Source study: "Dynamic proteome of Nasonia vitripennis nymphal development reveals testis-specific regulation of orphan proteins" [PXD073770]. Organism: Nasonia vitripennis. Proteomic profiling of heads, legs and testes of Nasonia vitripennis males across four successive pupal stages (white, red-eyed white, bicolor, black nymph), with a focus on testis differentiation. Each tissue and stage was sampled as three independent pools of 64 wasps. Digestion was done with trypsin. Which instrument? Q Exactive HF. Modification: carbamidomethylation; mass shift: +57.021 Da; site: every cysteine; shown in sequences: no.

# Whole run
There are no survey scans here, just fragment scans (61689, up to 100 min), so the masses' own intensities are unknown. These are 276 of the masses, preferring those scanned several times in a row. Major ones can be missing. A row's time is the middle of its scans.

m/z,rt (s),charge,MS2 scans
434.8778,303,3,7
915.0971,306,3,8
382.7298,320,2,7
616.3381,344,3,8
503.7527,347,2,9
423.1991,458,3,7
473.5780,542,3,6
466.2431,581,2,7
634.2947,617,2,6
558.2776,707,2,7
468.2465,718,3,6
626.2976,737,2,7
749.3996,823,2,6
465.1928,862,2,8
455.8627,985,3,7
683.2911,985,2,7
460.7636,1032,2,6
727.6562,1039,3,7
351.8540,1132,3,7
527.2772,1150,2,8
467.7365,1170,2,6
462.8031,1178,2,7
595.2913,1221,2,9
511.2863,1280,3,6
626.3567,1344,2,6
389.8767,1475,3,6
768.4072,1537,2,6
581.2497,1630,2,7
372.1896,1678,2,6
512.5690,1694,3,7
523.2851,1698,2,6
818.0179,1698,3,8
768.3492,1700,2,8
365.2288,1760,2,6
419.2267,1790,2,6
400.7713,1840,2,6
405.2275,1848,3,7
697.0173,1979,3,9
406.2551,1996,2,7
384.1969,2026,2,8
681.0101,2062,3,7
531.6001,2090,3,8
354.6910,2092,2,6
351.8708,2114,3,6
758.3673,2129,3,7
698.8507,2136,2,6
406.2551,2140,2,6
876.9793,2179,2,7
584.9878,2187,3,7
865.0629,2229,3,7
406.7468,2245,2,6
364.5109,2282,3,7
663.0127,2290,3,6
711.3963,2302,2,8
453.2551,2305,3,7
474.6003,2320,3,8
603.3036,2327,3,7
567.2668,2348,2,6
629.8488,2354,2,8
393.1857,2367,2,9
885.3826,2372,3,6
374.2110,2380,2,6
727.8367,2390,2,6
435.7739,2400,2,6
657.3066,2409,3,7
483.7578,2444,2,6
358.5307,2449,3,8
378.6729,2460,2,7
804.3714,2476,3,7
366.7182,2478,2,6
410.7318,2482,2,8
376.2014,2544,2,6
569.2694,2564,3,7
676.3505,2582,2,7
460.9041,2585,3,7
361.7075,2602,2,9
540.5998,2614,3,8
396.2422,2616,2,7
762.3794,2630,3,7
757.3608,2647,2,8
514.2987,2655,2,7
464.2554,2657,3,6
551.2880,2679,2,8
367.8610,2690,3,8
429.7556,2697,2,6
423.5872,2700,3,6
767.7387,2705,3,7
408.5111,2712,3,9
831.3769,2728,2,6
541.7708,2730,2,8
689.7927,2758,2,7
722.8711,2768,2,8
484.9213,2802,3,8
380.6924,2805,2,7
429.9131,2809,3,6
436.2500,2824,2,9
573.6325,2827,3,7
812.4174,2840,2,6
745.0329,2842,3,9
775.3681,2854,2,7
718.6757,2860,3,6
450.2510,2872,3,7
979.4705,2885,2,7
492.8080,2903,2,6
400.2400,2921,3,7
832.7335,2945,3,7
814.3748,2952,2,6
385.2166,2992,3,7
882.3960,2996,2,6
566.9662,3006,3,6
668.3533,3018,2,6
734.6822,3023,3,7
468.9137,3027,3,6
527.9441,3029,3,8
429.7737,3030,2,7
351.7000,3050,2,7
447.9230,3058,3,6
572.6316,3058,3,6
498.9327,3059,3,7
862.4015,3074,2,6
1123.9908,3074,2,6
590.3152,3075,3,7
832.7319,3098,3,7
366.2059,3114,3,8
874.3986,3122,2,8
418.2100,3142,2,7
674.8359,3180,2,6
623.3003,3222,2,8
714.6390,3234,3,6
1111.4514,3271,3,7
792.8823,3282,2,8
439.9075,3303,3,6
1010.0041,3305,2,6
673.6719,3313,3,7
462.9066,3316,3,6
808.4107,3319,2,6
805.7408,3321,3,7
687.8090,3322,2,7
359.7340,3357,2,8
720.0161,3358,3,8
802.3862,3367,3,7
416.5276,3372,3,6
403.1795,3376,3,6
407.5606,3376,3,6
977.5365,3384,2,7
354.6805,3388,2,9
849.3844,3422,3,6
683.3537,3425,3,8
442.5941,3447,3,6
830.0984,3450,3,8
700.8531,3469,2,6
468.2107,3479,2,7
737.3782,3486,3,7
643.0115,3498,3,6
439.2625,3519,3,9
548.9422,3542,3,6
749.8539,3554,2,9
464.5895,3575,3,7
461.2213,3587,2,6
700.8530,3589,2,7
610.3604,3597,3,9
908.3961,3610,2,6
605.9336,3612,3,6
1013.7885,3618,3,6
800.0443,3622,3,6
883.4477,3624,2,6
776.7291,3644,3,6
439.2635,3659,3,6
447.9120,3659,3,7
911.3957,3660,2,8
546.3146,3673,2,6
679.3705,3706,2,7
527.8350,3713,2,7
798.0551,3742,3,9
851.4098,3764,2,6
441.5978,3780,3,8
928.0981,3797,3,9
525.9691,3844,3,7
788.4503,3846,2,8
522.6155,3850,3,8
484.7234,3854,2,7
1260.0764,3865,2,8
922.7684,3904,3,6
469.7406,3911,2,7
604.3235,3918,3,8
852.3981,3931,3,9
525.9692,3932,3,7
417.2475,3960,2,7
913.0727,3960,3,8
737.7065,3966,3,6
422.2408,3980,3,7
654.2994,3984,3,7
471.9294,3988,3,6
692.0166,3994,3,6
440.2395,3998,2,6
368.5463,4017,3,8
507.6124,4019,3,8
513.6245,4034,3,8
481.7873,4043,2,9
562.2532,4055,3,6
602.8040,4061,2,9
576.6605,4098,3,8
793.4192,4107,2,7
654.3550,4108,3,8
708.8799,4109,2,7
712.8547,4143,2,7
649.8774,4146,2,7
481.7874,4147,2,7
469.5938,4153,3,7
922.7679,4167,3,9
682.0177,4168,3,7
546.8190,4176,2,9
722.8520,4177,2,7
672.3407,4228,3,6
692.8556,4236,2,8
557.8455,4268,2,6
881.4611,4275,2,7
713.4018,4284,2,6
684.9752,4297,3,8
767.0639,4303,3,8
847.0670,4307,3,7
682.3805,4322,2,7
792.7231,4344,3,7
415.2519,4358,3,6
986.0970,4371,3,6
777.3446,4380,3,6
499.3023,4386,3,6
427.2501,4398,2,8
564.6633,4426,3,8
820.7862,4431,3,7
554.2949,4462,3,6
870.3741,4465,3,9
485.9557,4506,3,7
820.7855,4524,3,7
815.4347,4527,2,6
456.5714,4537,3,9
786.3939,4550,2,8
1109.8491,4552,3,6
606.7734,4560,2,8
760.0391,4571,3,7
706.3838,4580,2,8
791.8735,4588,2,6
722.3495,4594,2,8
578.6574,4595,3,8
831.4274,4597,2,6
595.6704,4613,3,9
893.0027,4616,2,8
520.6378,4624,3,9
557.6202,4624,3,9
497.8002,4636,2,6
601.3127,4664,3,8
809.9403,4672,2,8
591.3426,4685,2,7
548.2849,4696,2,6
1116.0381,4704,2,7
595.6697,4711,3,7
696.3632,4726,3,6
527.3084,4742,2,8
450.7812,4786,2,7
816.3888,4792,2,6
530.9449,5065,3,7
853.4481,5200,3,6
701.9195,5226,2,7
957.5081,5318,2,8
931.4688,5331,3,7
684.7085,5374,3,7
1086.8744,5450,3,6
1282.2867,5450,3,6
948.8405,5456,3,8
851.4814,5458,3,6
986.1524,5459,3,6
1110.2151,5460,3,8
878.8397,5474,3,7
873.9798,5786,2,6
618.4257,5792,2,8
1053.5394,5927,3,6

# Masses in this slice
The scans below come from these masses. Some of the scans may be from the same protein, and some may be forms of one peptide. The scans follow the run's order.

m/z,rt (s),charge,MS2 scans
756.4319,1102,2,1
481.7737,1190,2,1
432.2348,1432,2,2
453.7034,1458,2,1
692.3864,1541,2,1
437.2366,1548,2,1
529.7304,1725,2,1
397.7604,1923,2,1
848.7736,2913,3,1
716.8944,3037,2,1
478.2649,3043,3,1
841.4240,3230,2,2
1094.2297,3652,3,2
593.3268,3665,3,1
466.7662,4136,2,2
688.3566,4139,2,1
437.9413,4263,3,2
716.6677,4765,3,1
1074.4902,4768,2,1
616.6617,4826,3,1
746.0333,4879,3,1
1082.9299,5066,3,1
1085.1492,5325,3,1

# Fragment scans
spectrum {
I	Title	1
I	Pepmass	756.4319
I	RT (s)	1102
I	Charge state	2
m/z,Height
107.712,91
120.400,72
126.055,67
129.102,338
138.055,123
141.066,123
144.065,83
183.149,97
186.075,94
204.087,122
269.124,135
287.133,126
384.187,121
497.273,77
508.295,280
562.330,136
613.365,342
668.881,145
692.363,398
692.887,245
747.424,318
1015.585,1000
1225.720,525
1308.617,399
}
Fragment assignments: 562.330 = y5+ | 1015.585 = y9+ | 508.295 = y9++ | 1225.720 = y11+ | 613.365 = y11++ | 287.133 = b3+ | 384.187 = b4+ | 497.273 = b5+ | 129.102 = y1-H2O+ | 668.881 = y12-NH3++ | 141.066 = b2-H2O+ | 269.124 = b3-H2O+ | 747.424 = precursor-H2O++
First choice: GTQPIPLKDGTTRK (probable)
Protein: Fumarylacetoacetase (100117860, A0A7M6UW53)

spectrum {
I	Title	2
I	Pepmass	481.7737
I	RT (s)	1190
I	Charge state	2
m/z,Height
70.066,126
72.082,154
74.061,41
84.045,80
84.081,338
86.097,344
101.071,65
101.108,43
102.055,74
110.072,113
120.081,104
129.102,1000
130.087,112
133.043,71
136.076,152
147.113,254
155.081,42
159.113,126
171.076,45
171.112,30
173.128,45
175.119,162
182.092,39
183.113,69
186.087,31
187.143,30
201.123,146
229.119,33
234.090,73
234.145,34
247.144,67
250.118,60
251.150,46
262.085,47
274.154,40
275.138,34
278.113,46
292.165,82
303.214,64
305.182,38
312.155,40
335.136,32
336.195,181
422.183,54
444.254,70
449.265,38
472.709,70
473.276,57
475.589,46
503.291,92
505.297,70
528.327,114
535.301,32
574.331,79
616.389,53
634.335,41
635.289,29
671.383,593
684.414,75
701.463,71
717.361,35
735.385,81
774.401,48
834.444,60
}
Fragment assignments: 175.119 = y1+ | 574.331 = y5+ | 671.383 = y6+ | 336.195 = y6++ | 834.444 = y7+ | 292.165 = b2+ | 274.154 = b2-H2O+ | 275.138 = b2-NH3+ | 101.108 = a1+ | 70.066 = Imm-P | 74.061 = Imm-T | 84.081 = Imm-K-NH3 | 86.097 = Imm-L/I | 136.076 = Imm-Y
First choice: KYPTLANR (confident)
Protein: dynamin GTPase (A0A7M7QNC8)

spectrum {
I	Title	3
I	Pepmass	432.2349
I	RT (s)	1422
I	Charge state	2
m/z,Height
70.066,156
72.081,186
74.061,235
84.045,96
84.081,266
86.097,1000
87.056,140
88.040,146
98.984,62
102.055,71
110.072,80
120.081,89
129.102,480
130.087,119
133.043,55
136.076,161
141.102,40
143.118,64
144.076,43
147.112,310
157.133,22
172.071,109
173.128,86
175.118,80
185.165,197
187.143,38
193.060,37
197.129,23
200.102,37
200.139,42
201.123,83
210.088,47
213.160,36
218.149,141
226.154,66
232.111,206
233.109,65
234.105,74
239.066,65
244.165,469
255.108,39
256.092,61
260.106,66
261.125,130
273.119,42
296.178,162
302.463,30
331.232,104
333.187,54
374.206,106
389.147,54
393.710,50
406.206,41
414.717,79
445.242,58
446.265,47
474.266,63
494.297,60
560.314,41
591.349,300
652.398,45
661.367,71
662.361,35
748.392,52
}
Fragment assignments: 147.112 = y1+ | 218.149 = y2+ | 331.232 = y3+ | 494.297 = y4+ | 591.349 = y5+ | 296.178 = y5++ | 172.071 = b2+ | 273.119 = b3+ | 129.102 = y1-H2O+ | 130.087 = y1-NH3+ | 200.139 = y2-H2O+ | 201.123 = y2-NH3+ | 255.108 = b3-H2O+ | 256.092 = b3-NH3+ | 87.056 = a1+ | 144.076 = a2+ | 374.206 = int(PYL) | 445.242 = int(PYLA) | 70.066 = Imm-P | 74.061 = Imm-T | 84.081 = Imm-K-NH3 | 86.097 = Imm-L/I | 136.076 = Imm-Y
First choice: NGTPYLAK (confident)
Protein: dynamin GTPase (A0A7M7QNC8)

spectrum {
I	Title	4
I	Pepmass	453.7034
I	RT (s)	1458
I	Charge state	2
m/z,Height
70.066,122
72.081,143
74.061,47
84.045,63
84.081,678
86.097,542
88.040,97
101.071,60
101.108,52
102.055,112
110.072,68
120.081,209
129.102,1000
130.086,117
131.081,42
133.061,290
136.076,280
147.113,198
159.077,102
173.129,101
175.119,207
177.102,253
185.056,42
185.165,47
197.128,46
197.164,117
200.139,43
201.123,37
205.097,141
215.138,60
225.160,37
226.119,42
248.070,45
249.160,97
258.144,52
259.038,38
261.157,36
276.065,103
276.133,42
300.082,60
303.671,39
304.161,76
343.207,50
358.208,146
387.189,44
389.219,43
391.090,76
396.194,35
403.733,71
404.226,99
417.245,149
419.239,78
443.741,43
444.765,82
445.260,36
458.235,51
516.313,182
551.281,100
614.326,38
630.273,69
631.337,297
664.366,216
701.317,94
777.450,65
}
Fragment assignments: 175.119 = y1+ | 304.161 = y2+ | 417.245 = y3+ | 516.313 = y4+ | 631.337 = y5+ | 396.194 = y6++ | 276.065 = b2+ | 391.090 = b3+ | 88.040 = a1+ | 248.070 = a2+ | 72.081 = Imm-V | 84.045 = Imm-E-H2O | 86.097 = Imm-L/I | 102.055 = Imm-E
First choice: DCDVIER (confident)
Protein: dynamin GTPase (A0A7M7QNC8)

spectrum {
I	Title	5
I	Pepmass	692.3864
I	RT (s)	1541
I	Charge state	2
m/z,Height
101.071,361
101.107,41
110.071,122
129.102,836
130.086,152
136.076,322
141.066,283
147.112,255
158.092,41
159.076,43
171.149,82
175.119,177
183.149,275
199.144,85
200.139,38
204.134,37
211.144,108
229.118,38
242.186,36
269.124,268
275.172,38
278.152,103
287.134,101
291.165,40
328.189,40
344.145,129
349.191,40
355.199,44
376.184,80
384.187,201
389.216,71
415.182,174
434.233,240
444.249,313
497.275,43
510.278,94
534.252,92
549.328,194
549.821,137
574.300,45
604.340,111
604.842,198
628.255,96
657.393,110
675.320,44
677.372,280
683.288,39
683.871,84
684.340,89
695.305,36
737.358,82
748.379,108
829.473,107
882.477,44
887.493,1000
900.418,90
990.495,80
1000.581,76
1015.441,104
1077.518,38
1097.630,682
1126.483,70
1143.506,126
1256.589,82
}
Against scan 1, this peptide measures about 128.09 Da lighter. Shared peaks include that scan's b3+, b4+ and b5+. Moved by the same mass, divided by the ion's charge: scan 1's y5+ to 434.233 (y4+ here), y9+ to 887.493 (y8+ here), y9++ to 444.249 (y8++ here), y11+ to 1097.630 (y10+ here).
Fragment assignments: 175.119 = y1+ | 434.233 = y4+ | 887.493 = y8+ | 444.249 = y8++ | 1000.581 = y9+ | 1097.630 = y10+ | 159.076 = b2+ | 287.134 = b3+ | 384.187 = b4+ | 497.275 = b5+ | 158.092 = y1-NH3+ | 604.340 = y11-H2O++ | 141.066 = b2-H2O+ | 269.124 = b3-H2O+ | 683.871 = precursor-NH3++ | 183.149 = int(PI-CO) | 211.144 = int(PI) | 101.071 = Imm-Q | 101.107 = Imm-K
First choice: GTQPIPLKDGTTR (confident)
Protein: Fumarylacetoacetase (100117860, A0A7M6UW53)
Probable co-eluting peptide: KLQDYYNANGAK (2+, m/z 692.85): 147.112 = y1+ | 242.186 = b2+ | 275.172 = y3+ | 389.216 = y4+ | 737.358 = y7+ | 900.418 = y8+ | 1015.441 = y9+ | 1143.506 = y10+ | 1256.589 = y11+

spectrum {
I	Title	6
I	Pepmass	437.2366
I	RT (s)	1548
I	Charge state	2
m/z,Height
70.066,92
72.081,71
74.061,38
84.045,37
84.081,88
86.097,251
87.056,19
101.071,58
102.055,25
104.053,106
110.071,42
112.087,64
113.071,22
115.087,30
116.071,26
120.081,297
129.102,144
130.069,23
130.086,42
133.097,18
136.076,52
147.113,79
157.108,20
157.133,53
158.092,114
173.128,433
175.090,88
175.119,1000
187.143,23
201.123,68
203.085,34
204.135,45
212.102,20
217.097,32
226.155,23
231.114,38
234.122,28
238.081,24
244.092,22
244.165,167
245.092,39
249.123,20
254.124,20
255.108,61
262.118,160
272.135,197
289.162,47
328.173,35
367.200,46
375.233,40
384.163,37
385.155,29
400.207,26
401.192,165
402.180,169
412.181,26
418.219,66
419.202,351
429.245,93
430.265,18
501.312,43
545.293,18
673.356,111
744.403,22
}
Fragment assignments: 147.113 = y1+ | 244.165 = y2+ | 430.265 = y4+ | 545.293 = y5+ | 673.356 = y6+ | 201.123 = b2+ | 129.102 = y1-H2O+ | 130.086 = y1-NH3+ | 226.155 = y2-H2O+ | 328.173 = y6-H2O++ | 173.128 = a2+ | 70.066 = Imm-P | 72.081 = Imm-V | 84.045 = Imm-Q-NH3 | 84.081 = Imm-K-NH3 | 86.097 = Imm-L/I | 101.071 = Imm-Q
First choice: SIQDSVPK (confident)
Protein: dynamin GTPase (A0A7M7QNC8)

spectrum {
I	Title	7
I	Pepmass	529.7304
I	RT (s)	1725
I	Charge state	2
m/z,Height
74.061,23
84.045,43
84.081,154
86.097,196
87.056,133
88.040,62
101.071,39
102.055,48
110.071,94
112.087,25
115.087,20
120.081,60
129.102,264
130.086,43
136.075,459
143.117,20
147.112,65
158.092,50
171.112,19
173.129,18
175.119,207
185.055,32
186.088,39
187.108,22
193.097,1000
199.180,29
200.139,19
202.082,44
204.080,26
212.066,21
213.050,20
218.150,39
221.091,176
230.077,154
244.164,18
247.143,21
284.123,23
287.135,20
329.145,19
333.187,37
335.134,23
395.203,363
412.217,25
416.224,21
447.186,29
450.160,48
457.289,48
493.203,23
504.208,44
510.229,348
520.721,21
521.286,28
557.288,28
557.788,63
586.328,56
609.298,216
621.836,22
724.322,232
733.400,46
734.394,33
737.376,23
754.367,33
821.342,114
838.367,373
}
Fragment assignments: 175.119 = y1+ | 395.203 = y3+ | 510.229 = y4+ | 609.298 = y5+ | 724.322 = y6+ | 838.367 = y7+ | 221.091 = b2+ | 335.134 = b3+ | 450.160 = b4+ | 158.092 = y1-NH3+ | 493.203 = y4-NH3+ | 821.342 = y7-NH3+ | 193.097 = a2+ | 520.721 = precursor-H2O++ | 329.145 = int(NDV) | 87.056 = Imm-N | 88.040 = Imm-D | 112.087 = Imm-R-NH3 | 136.075 = Imm-Y
First choice: GYNDVDGYR (confident)
Protein: Fumarylacetoacetase (100117860, A0A7M6UW53)
Probable co-eluting peptide: DNLKPEGPFEGRPK (3+, m/z 528.61): 147.112 = y1+ | 230.077 = b2+ | 244.164 = y2+ | 457.289 = y4+ | 586.328 = y5+ | 733.400 = y6+ | 754.367 = b7+

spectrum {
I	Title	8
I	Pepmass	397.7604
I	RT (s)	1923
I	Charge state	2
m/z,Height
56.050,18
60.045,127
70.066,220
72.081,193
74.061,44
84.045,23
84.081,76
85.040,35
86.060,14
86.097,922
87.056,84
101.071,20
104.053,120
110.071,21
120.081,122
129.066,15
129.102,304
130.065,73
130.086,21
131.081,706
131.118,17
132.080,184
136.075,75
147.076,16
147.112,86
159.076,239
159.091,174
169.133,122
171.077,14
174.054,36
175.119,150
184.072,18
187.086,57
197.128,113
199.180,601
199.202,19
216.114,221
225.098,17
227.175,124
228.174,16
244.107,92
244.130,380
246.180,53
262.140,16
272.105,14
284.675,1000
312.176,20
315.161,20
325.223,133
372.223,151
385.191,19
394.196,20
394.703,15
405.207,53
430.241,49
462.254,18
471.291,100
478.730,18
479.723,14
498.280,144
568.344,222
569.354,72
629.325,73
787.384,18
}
Fragment assignments: 147.076 = y1+ | 244.130 = y2+ | 372.223 = y3+ | 471.291 = y4+ | 568.344 = y5+ | 284.675 = y5++ | 227.175 = b2+ | 129.066 = y1-H2O+ | 199.180 = a2+ | 169.133 = int(PV-CO) | 197.128 = int(PV) | 325.223 = int(PVK) | 70.066 = Imm-P | 72.081 = Imm-V | 84.045 = Imm-Q-NH3 | 84.081 = Imm-K-NH3 | 86.097 = Imm-L/I | 101.071 = Imm-Q
First choice: LLPVKPQ (probable)
Protein: Fumarylacetoacetase (100117860, A0A7M6UW53)

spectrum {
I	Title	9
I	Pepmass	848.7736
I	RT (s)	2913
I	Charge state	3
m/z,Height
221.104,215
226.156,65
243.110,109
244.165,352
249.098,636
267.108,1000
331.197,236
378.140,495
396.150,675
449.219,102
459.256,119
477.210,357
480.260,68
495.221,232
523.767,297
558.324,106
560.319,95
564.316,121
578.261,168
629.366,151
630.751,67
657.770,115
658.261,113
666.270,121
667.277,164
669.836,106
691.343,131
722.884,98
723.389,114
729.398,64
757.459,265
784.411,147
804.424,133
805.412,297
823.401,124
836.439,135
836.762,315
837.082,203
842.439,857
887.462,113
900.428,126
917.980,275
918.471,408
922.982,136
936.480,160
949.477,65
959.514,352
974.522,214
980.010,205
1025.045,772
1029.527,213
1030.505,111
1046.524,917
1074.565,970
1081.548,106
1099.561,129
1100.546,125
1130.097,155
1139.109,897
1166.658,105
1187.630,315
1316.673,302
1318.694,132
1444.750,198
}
Fragment assignments: -
First choice: unknown

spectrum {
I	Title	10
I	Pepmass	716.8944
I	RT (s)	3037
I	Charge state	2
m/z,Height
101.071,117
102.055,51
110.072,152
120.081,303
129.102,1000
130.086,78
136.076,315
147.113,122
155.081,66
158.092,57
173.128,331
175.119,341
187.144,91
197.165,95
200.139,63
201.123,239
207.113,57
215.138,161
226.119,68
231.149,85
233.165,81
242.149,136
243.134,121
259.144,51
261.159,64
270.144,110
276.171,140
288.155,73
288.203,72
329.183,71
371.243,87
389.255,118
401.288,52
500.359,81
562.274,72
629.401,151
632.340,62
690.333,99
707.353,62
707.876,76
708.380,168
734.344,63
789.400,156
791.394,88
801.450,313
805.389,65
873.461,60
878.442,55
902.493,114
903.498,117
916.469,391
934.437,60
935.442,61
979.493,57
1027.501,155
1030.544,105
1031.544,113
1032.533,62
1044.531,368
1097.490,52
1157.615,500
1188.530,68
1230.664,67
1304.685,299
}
Fragment assignments: 175.119 = y1+ | 288.203 = y2+ | 401.288 = y3+ | 500.359 = y4+ | 629.401 = y5+ | 801.450 = y7+ | 916.469 = y8+ | 1044.531 = y9+ | 1157.615 = y10+ | 1304.685 = y11+ | 276.171 = b2+ | 389.255 = b3+ | 632.340 = b5+ | 158.092 = y1-NH3+ | 1027.501 = y9-NH3+ | 259.144 = b2-NH3+ | 371.243 = b3-H2O+ | 708.380 = precursor-NH3++ | 233.165 = int(FL-CO) | 242.149 = int(LQ) | 261.159 = int(FL) | 101.071 = Imm-Q | 102.055 = Imm-E | 120.081 = Imm-F
First choice: KFLQDGDEVIIR (confident)
Protein: Fumarylacetoacetase (100117860, A0A7M6UW53)

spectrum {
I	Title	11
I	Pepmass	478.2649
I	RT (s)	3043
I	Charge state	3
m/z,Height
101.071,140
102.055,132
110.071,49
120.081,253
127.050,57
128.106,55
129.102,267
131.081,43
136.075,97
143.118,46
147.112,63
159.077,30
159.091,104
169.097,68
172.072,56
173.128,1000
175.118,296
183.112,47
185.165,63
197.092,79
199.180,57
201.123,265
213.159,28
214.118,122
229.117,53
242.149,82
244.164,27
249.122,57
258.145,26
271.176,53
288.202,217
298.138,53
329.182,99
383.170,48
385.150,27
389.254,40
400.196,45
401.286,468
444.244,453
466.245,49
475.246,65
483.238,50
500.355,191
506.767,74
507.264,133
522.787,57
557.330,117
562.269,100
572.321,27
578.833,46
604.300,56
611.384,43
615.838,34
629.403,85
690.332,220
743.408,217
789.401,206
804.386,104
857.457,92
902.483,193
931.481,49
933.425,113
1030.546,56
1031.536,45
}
Same neutral mass as scan 10, at another charge and at about the same time. Shared peaks include scan 10's b3+, y1+, y2+, y3+, y4+ and y5+.
Fragment assignments: 175.118 = y1+ | 288.202 = y2+ | 401.286 = y3+ | 500.355 = y4+ | 629.403 = y5+ | 389.254 = b3+ | 804.386 = b7+ | 933.425 = b8+ | 271.176 = y2-NH3+ | 611.384 = y5-H2O+ | 101.071 = Imm-Q | 102.055 = Imm-E | 120.081 = Imm-F
First choice: KFLQDGDEVIIR (confident)
Protein: Fumarylacetoacetase (100117860, A0A7M6UW53)

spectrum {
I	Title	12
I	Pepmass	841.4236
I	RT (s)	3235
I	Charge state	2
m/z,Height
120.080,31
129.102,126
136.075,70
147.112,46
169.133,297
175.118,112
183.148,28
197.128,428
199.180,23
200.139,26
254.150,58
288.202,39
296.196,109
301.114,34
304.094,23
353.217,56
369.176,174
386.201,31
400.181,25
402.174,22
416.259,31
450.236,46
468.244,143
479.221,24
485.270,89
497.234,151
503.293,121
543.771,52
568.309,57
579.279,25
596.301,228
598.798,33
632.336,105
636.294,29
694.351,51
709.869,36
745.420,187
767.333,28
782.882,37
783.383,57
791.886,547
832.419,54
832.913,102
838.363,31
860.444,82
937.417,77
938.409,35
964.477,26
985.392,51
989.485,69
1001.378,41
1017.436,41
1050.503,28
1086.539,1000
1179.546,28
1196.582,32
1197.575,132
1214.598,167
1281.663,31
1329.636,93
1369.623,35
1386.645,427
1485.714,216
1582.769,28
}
Fragment assignments: 175.118 = y1+ | 288.202 = y2+ | 416.259 = y3+ | 503.293 = y4+ | 632.336 = y5+ | 745.420 = y6+ | 860.444 = y7+ | 989.485 = y8+ | 1086.539 = y9+ | 543.771 = y9++ | 1214.598 = y10+ | 1329.636 = y11+ | 1386.645 = y12+ | 1485.714 = y13+ | 1582.769 = y14+ | 791.886 = y14++ | 197.128 = b2+ | 296.196 = b3+ | 353.217 = b4+ | 468.244 = b5+ | 596.301 = b6+ | 937.417 = b9+ | 1050.503 = b10+ | 1179.546 = b11+ | 1196.582 = y10-H2O+ | 1197.575 = y10-NH3+ | 598.798 = y10-H2O++ | 1369.623 = y12-NH3+ | 782.882 = y14-H2O++ | 450.236 = b5-H2O+ | 579.279 = b6-NH3+ | 169.133 = a2+ | 568.309 = a6+ | 832.419 = precursor-H2O++ | 832.913 = precursor-NH3++ | 254.150 = int(PVG) | 301.114 = int(GDQ) | 369.176 = int(PVGD) | 400.181 = int(VGDQ) | 497.234 = int(PVGDQ) | 783.383 = y14-H2O++ iso1
First choice: VPVGDQPEDIESQIR (confident)
Protein: dynamin GTPase (A0A7M7QNC8)

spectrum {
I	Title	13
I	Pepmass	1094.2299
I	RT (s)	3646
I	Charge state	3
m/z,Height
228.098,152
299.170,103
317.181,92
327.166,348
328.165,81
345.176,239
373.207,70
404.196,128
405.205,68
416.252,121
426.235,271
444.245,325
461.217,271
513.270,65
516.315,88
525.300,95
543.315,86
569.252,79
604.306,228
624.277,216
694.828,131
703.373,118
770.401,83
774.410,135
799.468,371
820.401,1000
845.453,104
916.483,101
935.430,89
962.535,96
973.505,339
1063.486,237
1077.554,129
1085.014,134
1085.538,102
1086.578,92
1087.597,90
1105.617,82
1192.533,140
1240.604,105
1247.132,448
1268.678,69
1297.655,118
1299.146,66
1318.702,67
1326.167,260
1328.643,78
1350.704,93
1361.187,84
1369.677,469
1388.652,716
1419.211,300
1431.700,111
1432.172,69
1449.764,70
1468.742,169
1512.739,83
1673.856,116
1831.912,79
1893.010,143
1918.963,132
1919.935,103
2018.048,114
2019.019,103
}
Fragment assignments: 404.196 = y3+ | 461.217 = y4+ | 624.277 = y5+ | 820.401 = y7+ | 935.430 = y8+ | 1063.486 = y10+ | 1192.533 = y11+ | 1388.652 = y13+ | 694.828 = y13++ | 1247.132 = y23++ | 1297.655 = y24++ | 1326.167 = y25++ | 1369.677 = y26++ | 1419.211 = y27++ | 1468.742 = y28++ | 345.176 = b4+ | 444.245 = b5+ | 543.315 = b6+ | 1268.678 = b13+ | 1893.010 = b19+ | 228.098 = b3-H2O+ | 327.166 = b4-H2O+ | 426.235 = b5-H2O+ | 525.300 = b6-H2O+ | 770.401 = b9-H2O+ | 317.181 = a4+ | 416.252 = a5+ | 373.207 = int(SSVV) | 569.252 = int(PVEGAD)
First choice: ASSVVVSGTPINRPQGQTLPVEGADPVYGPCK (probable)
Protein: Fumarylacetoacetase (100117860, A0A7M6UW53)

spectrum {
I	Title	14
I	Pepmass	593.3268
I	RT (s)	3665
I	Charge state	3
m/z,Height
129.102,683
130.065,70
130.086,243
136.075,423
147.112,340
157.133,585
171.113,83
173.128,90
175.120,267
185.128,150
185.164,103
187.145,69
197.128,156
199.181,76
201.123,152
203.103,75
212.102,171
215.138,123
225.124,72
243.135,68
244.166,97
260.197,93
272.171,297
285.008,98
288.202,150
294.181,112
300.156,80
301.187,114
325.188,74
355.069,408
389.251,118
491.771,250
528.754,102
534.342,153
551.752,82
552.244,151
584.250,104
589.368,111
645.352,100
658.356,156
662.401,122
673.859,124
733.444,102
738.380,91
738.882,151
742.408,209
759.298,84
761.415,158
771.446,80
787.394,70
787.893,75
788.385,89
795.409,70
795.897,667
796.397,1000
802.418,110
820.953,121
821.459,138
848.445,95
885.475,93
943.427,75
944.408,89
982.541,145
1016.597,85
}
Fragment assignments: 147.112 = y1+ | 260.197 = y2+ | 187.145 = y3++ | 1016.597 = y10+ | 820.953 = y15++ | 129.102 = y1-H2O+ | 130.086 = y1-NH3+ | 821.459 = y15++ iso1
First choice: HPDFHKDAALVSSLLK (probable)
Protein: dynamin GTPase (A0A7M7QNC8)

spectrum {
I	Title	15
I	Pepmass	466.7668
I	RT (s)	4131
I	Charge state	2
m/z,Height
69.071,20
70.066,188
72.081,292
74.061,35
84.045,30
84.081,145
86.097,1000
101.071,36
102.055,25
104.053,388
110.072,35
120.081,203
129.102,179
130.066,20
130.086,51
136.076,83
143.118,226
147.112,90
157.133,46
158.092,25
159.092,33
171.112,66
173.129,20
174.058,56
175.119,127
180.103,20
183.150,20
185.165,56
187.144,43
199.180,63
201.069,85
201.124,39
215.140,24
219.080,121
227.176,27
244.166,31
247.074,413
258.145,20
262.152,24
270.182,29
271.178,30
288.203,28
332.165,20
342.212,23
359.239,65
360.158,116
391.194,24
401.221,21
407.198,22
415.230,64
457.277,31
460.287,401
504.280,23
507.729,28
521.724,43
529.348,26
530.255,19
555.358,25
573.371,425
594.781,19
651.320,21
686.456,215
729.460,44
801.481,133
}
Fragment assignments: 175.119 = y1+ | 288.203 = y2+ | 359.239 = y3+ | 460.287 = y4+ | 573.371 = y5+ | 686.456 = y6+ | 801.481 = y7+ | 247.074 = b2+ | 360.158 = b3+ | 158.092 = y1-NH3+ | 271.178 = y2-NH3+ | 342.212 = y3-NH3+ | 555.358 = y5-H2O+ | 219.080 = a2+ | 332.165 = a3+ | 187.144 = int(LT-CO) | 199.180 = int(IL-CO) | 215.140 = int(LT) | 227.176 = int(IL) | 74.061 = Imm-T | 86.097 = Imm-L/I | 104.053 = Imm-M
First choice: MDILTAIR (confident)
Protein: dynamin GTPase (A0A7M7QNC8)

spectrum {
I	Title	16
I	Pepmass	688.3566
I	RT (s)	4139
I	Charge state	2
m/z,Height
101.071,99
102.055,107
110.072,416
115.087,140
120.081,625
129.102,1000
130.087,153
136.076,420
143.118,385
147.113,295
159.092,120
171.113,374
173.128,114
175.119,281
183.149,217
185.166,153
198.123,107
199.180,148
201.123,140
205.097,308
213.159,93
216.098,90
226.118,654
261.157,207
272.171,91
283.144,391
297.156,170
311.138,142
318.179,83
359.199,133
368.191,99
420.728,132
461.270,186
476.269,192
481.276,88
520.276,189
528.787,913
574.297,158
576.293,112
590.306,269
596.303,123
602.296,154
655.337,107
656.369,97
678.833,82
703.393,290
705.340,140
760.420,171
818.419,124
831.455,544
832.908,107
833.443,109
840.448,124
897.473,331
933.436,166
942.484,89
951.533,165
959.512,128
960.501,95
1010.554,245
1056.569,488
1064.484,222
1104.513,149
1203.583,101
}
Fragment assignments: -
First choice: no confident match
Seems to contain ions of: FGIPQAAIDSINK (2+, m/z 687.38): 147.113 = y1+ | 205.097 = b2+ | 261.157 = y2+ | 318.179 = b3+ | 461.270 = y4+ | 760.420 = y7+ | 831.455 = y8+ | 959.512 = y9+ | 1056.569 = y10+

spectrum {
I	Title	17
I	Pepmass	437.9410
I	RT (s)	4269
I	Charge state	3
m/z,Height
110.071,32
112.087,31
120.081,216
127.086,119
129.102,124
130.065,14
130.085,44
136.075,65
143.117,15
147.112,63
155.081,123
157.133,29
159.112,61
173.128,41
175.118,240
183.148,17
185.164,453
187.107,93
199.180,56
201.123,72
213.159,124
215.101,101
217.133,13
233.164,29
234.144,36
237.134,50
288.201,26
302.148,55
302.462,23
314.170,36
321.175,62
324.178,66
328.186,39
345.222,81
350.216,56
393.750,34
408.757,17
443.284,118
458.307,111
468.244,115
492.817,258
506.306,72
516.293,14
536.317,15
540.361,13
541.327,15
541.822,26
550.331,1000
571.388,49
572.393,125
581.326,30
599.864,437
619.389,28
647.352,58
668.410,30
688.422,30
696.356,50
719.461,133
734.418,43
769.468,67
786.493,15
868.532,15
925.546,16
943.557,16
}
Fragment assignments: 175.118 = y1+ | 786.493 = y6+ | 393.750 = y6++ | 443.284 = y7++ | 492.817 = y8++ | 550.331 = y9++ | 599.864 = y10++ | 213.159 = b2+ | 328.186 = b3+ | 540.361 = y4-NH3+ | 769.468 = y6-NH3+ | 868.532 = y7-NH3+ | 541.327 = y9-H2O++ | 541.822 = y9-NH3++ | 185.164 = a2+ | 173.128 = int(VT-CO) | 187.107 = int(VD-CO) | 201.123 = int(VT) | 215.101 = int(VD) | 314.170 = int(VDV) | 112.087 = Imm-R-NH3
First choice: IVDVVTQLLRR (confident)
Protein: dynamin GTPase (A0A7M7QNC8)
Probable co-eluting peptide: VHLVGIDIFSSK (3+, m/z 438.92): 147.112 = y1+ | 234.144 = y2+ | 237.134 = b2+ | 321.175 = y3+ | 350.216 = b3+ | 468.244 = y4+ | 506.306 = b5+ | 581.326 = y5+ | 619.389 = b6+ | 696.356 = y6+ | 734.418 = b7+

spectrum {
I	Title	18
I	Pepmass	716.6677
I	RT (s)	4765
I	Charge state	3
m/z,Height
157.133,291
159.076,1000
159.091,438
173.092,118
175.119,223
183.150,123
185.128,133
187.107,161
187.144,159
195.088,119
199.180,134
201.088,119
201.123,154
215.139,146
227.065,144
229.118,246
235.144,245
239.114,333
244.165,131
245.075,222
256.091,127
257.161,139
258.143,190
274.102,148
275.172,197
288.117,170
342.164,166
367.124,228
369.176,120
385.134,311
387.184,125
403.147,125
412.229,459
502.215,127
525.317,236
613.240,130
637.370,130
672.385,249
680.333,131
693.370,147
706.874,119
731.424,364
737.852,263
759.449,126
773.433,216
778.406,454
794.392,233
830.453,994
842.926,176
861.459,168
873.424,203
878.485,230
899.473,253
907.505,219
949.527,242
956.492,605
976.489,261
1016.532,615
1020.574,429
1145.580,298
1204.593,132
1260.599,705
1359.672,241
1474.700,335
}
Fragment assignments: 275.172 = y2+ | 412.229 = y3+ | 525.317 = y4+ | 672.385 = y5+ | 773.433 = y6+ | 830.453 = y7+ | 1016.532 = y8+ | 1145.580 = y9+ | 1260.599 = y10+ | 1359.672 = y11+ | 680.333 = y11++ | 1474.700 = y12+ | 737.852 = y12++ | 794.392 = y13++ | 873.424 = y15++ | 159.076 = b2+ | 288.117 = b3+ | 403.147 = b4+ | 257.161 = y2-H2O+ | 258.143 = y2-NH3+ | 385.134 = b4-H2O+ | 173.092 = int(AE-CO) | 187.144 = int(TL-CO) | 201.088 = int(AE) | 201.123 = int(LD-CO) | 215.139 = int(TL) | 227.065 = int(ED-H2O) | 229.118 = int(LD) | 245.075 = int(ED) | 256.091 = int(DGT-H2O) | 274.102 = int(DGT) | 387.184 = int(DGTL) | 159.091 = Imm-W
First choice: SAEDGTLDVDEWGTFLHQK (confident)
Protein: dynamin GTPase (A0A7M7QNC8)

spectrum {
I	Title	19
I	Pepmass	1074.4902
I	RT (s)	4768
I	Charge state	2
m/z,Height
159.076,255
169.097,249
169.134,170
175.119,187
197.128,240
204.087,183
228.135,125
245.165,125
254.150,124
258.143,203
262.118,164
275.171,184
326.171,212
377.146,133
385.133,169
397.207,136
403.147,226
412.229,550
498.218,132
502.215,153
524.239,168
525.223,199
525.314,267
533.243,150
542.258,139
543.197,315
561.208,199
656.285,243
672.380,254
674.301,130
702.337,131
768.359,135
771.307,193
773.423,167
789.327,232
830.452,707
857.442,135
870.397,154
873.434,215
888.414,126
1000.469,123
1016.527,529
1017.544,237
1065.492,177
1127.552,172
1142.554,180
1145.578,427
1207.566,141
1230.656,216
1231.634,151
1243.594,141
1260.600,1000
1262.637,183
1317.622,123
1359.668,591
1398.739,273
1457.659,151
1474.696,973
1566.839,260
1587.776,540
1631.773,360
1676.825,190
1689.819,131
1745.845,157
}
Same neutral mass as scan 18, in a different charge state and at about the same time. Shared peaks include that scan's y6+, y7+, y8+, y9+, y10+, y11+, y12+ and y15++.
Fragment assignments: 275.171 = y2+ | 412.229 = y3+ | 525.314 = y4+ | 672.380 = y5+ | 773.423 = y6+ | 830.452 = y7+ | 1016.527 = y8+ | 1145.578 = y9+ | 1260.600 = y10+ | 1359.668 = y11+ | 1474.696 = y12+ | 1587.776 = y13+ | 1745.845 = y15+ | 873.434 = y15++ | 159.076 = b2+ | 403.147 = b4+ | 561.208 = b6+ | 674.301 = b7+ | 789.327 = b8+ | 258.143 = y2-NH3+ | 1127.552 = y9-H2O+ | 1457.659 = y12-NH3+ | 385.133 = b4-H2O+ | 543.197 = b6-H2O+ | 656.285 = b7-H2O+ | 771.307 = b8-H2O+ | 1065.492 = precursor-H2O++
First choice: SAEDGTLDVDEWGTFLHQK (probable)
Protein: dynamin GTPase (A0A7M7QNC8)

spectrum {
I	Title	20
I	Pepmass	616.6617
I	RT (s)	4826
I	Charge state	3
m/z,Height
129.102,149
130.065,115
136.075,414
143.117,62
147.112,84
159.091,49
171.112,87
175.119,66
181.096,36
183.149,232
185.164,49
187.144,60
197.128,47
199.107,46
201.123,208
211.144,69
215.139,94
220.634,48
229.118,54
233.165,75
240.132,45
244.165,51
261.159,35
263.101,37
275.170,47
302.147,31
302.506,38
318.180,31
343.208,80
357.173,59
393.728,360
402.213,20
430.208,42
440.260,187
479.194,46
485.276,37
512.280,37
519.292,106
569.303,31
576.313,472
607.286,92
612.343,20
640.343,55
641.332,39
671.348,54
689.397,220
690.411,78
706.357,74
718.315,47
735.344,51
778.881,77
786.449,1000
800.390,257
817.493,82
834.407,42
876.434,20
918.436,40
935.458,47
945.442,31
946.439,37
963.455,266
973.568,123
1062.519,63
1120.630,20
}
Fragment assignments: 147.112 = y1+ | 275.170 = y3+ | 519.292 = y5+ | 576.313 = y6+ | 689.397 = y7+ | 786.449 = y8+ | 393.728 = y8++ | 229.118 = b2+ | 357.173 = b3+ | 485.276 = b4+ | 671.348 = b5+ | 800.390 = b6+ | 963.455 = b7+ | 1062.519 = b8+ | 129.102 = y1-H2O+ | 945.442 = b7-H2O+ | 201.123 = a2+ | 935.458 = a7+ | 143.117 = int(LG-CO) | 171.112 = int(LG) | 183.149 = int(PL-CO) | 197.128 = int(VP) | 211.144 = int(PL) | 302.147 = int(GPF) | 479.194 = int(WEY) | 569.303 = int(PLGPFG) | 607.286 = int(KWEY) | 136.075 = Imm-Y | 159.091 = Imm-W
First choice: DIQKWEYVPLGPFGAK (confident)
Protein: Fumarylacetoacetase (100117860, A0A7M6UW53)

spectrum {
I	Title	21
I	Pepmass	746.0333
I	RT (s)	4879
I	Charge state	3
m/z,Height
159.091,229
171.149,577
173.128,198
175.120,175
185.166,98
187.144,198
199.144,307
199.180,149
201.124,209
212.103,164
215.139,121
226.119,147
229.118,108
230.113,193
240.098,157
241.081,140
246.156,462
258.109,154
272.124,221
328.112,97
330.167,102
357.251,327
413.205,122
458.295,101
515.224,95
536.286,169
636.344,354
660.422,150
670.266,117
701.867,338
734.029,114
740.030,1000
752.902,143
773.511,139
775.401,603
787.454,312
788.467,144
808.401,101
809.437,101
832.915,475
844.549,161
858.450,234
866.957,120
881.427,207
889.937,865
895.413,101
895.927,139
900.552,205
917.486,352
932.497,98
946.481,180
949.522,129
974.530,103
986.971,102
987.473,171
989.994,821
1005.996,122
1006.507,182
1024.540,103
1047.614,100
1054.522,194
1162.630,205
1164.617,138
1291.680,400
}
Fragment assignments: 175.120 = y1+ | 246.156 = y2+ | 858.450 = y7+ | 536.286 = y9++ | 636.344 = y11++ | 701.867 = y12++ | 775.401 = y13++ | 832.915 = y14++ | 889.937 = y15++ | 946.481 = y16++ | 989.994 = y17++ | 1054.522 = y18++ | 258.109 = b2+ | 881.427 = y15-NH3++ | 240.098 = b2-H2O+ | 241.081 = b2-NH3+ | 328.112 = b3-NH3+ | 670.266 = b6-NH3+ | 986.971 = b17-H2O++ | 230.113 = a2+ | 740.030 = precursor-H2O+++ | 173.128 = int(SL-CO) | 201.124 = int(SL) | 330.167 = int(ESL) | 159.091 = Imm-W | 987.473 = b17-H2O++ iso1
First choice: QESLNDFMSLGRPSWLEAR (confident)
Protein: Fumarylacetoacetase (100117860, A0A7M6UW53)

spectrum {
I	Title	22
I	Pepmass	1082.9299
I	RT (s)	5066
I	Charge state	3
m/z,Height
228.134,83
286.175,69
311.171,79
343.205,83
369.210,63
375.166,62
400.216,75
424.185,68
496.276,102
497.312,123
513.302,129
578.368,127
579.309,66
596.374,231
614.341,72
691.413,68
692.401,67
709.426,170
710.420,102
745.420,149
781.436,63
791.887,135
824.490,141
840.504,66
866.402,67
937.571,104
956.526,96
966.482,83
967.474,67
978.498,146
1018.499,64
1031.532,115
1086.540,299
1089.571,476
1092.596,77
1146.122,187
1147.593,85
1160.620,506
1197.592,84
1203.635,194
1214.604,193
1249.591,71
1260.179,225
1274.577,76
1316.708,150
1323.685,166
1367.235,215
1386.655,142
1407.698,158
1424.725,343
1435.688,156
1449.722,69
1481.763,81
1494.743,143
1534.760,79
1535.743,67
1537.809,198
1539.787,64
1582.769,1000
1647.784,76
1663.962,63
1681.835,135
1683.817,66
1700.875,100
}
Fragment assignments: 745.420 = y6+ | 1086.540 = y9+ | 1214.604 = y10+ | 1386.655 = y12+ | 1582.769 = y14+ | 791.887 = y14++ | 1681.835 = y15+ | 1089.571 = y20++ | 1146.122 = y21++ | 1203.635 = y22++ | 1260.179 = y23++ | 1316.708 = y24++ | 1367.235 = y25++ | 286.175 = b3+ | 400.216 = b4+ | 513.302 = b5+ | 614.341 = b6+ | 496.276 = b5-NH3+ | 709.426 = b7-H2O+ | 228.134 = int(NL) | 369.210 = int(PGIT) | 596.374 = int(PGITKV)
First choice: SVVNLTLIDLPGITKVPVGDQPEDIESQIR isolated at M+1 (probable)
Protein: dynamin GTPase (A0A7M7QNC8)

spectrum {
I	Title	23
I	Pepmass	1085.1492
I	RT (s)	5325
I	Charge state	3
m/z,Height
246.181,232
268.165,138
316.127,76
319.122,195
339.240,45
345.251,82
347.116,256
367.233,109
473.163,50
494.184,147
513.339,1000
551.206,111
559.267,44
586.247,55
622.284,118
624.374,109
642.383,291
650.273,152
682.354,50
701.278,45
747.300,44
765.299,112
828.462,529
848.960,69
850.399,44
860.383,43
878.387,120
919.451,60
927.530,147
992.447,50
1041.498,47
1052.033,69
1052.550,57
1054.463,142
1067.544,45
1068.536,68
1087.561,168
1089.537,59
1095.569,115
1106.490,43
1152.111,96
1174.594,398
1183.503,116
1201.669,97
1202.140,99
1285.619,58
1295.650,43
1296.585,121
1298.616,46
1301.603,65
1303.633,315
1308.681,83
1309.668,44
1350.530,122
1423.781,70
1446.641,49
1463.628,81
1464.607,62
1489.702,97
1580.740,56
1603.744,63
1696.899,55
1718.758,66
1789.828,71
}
Fragment assignments: -
First choice: not identified

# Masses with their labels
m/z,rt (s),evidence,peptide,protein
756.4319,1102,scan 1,GTQPIPLKDGTTRK,Fumarylacetoacetase (A0A7M6UW53)
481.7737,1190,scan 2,KYPTLANR,dynamin GTPase (A0A7M7QNC8)
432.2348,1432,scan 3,NGTPYLAK,dynamin GTPase (A0A7M7QNC8)
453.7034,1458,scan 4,DCDVIER,dynamin GTPase (A0A7M7QNC8)
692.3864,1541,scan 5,GTQPIPLKDGTTR,Fumarylacetoacetase (A0A7M6UW53)
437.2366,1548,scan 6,SIQDSVPK,dynamin GTPase (A0A7M7QNC8)
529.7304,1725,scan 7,GYNDVDGYR,Fumarylacetoacetase (A0A7M6UW53)
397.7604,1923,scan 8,LLPVKPQ,Fumarylacetoacetase (A0A7M6UW53)
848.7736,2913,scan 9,not assigned,-
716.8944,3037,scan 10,KFLQDGDEVIIR,Fumarylacetoacetase (A0A7M6UW53)
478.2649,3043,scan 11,KFLQDGDEVIIR,Fumarylacetoacetase (A0A7M6UW53)
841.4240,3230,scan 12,VPVGDQPEDIESQIR,dynamin GTPase (A0A7M7QNC8)
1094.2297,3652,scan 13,ASSVVVSGTPINRPQGQTLPVEGADPVYGPCK,Fumarylacetoacetase (A0A7M6UW53)
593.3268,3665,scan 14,HPDFHKDAALVSSLLK,dynamin GTPase (A0A7M7QNC8)
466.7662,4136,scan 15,MDILTAIR,dynamin GTPase (A0A7M7QNC8)
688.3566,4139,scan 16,not assigned,-
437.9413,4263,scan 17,IVDVVTQLLRR,dynamin GTPase (A0A7M7QNC8)
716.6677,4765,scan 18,SAEDGTLDVDEWGTFLHQK,dynamin GTPase (A0A7M7QNC8)
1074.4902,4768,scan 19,SAEDGTLDVDEWGTFLHQK,dynamin GTPase (A0A7M7QNC8)
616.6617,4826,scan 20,DIQKWEYVPLGPFGAK,Fumarylacetoacetase (A0A7M6UW53)
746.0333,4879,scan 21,QESLNDFMSLGRPSWLEAR,Fumarylacetoacetase (A0A7M6UW53)
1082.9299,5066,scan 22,SVVNLTLIDLPGITKVPVGDQPEDIESQIR isolated at M+1,dynamin GTPase (A0A7M7QNC8)
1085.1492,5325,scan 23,not assigned,-

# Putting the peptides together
- Scans 1, 5, 7, 8, 10, 11, 13, 20 and 21: 8 peptides of Fumarylacetoacetase (100117860, A0A7M6UW53). These scans cover residues 65-83, 163-194, 238-253, 368-401 and 411-417 of its 417 residues.
- Scans 2, 3, 4, 6, 12, 14, 15, 17, 18, 19 and 22: 10 peptides of dynamin GTPase (A0A7M7QNC8). These scans cover residues 79-97, 138-167, 272-287, 390-397, 464-474, 498-513, 646-652 and 664-671 of its 739 residues.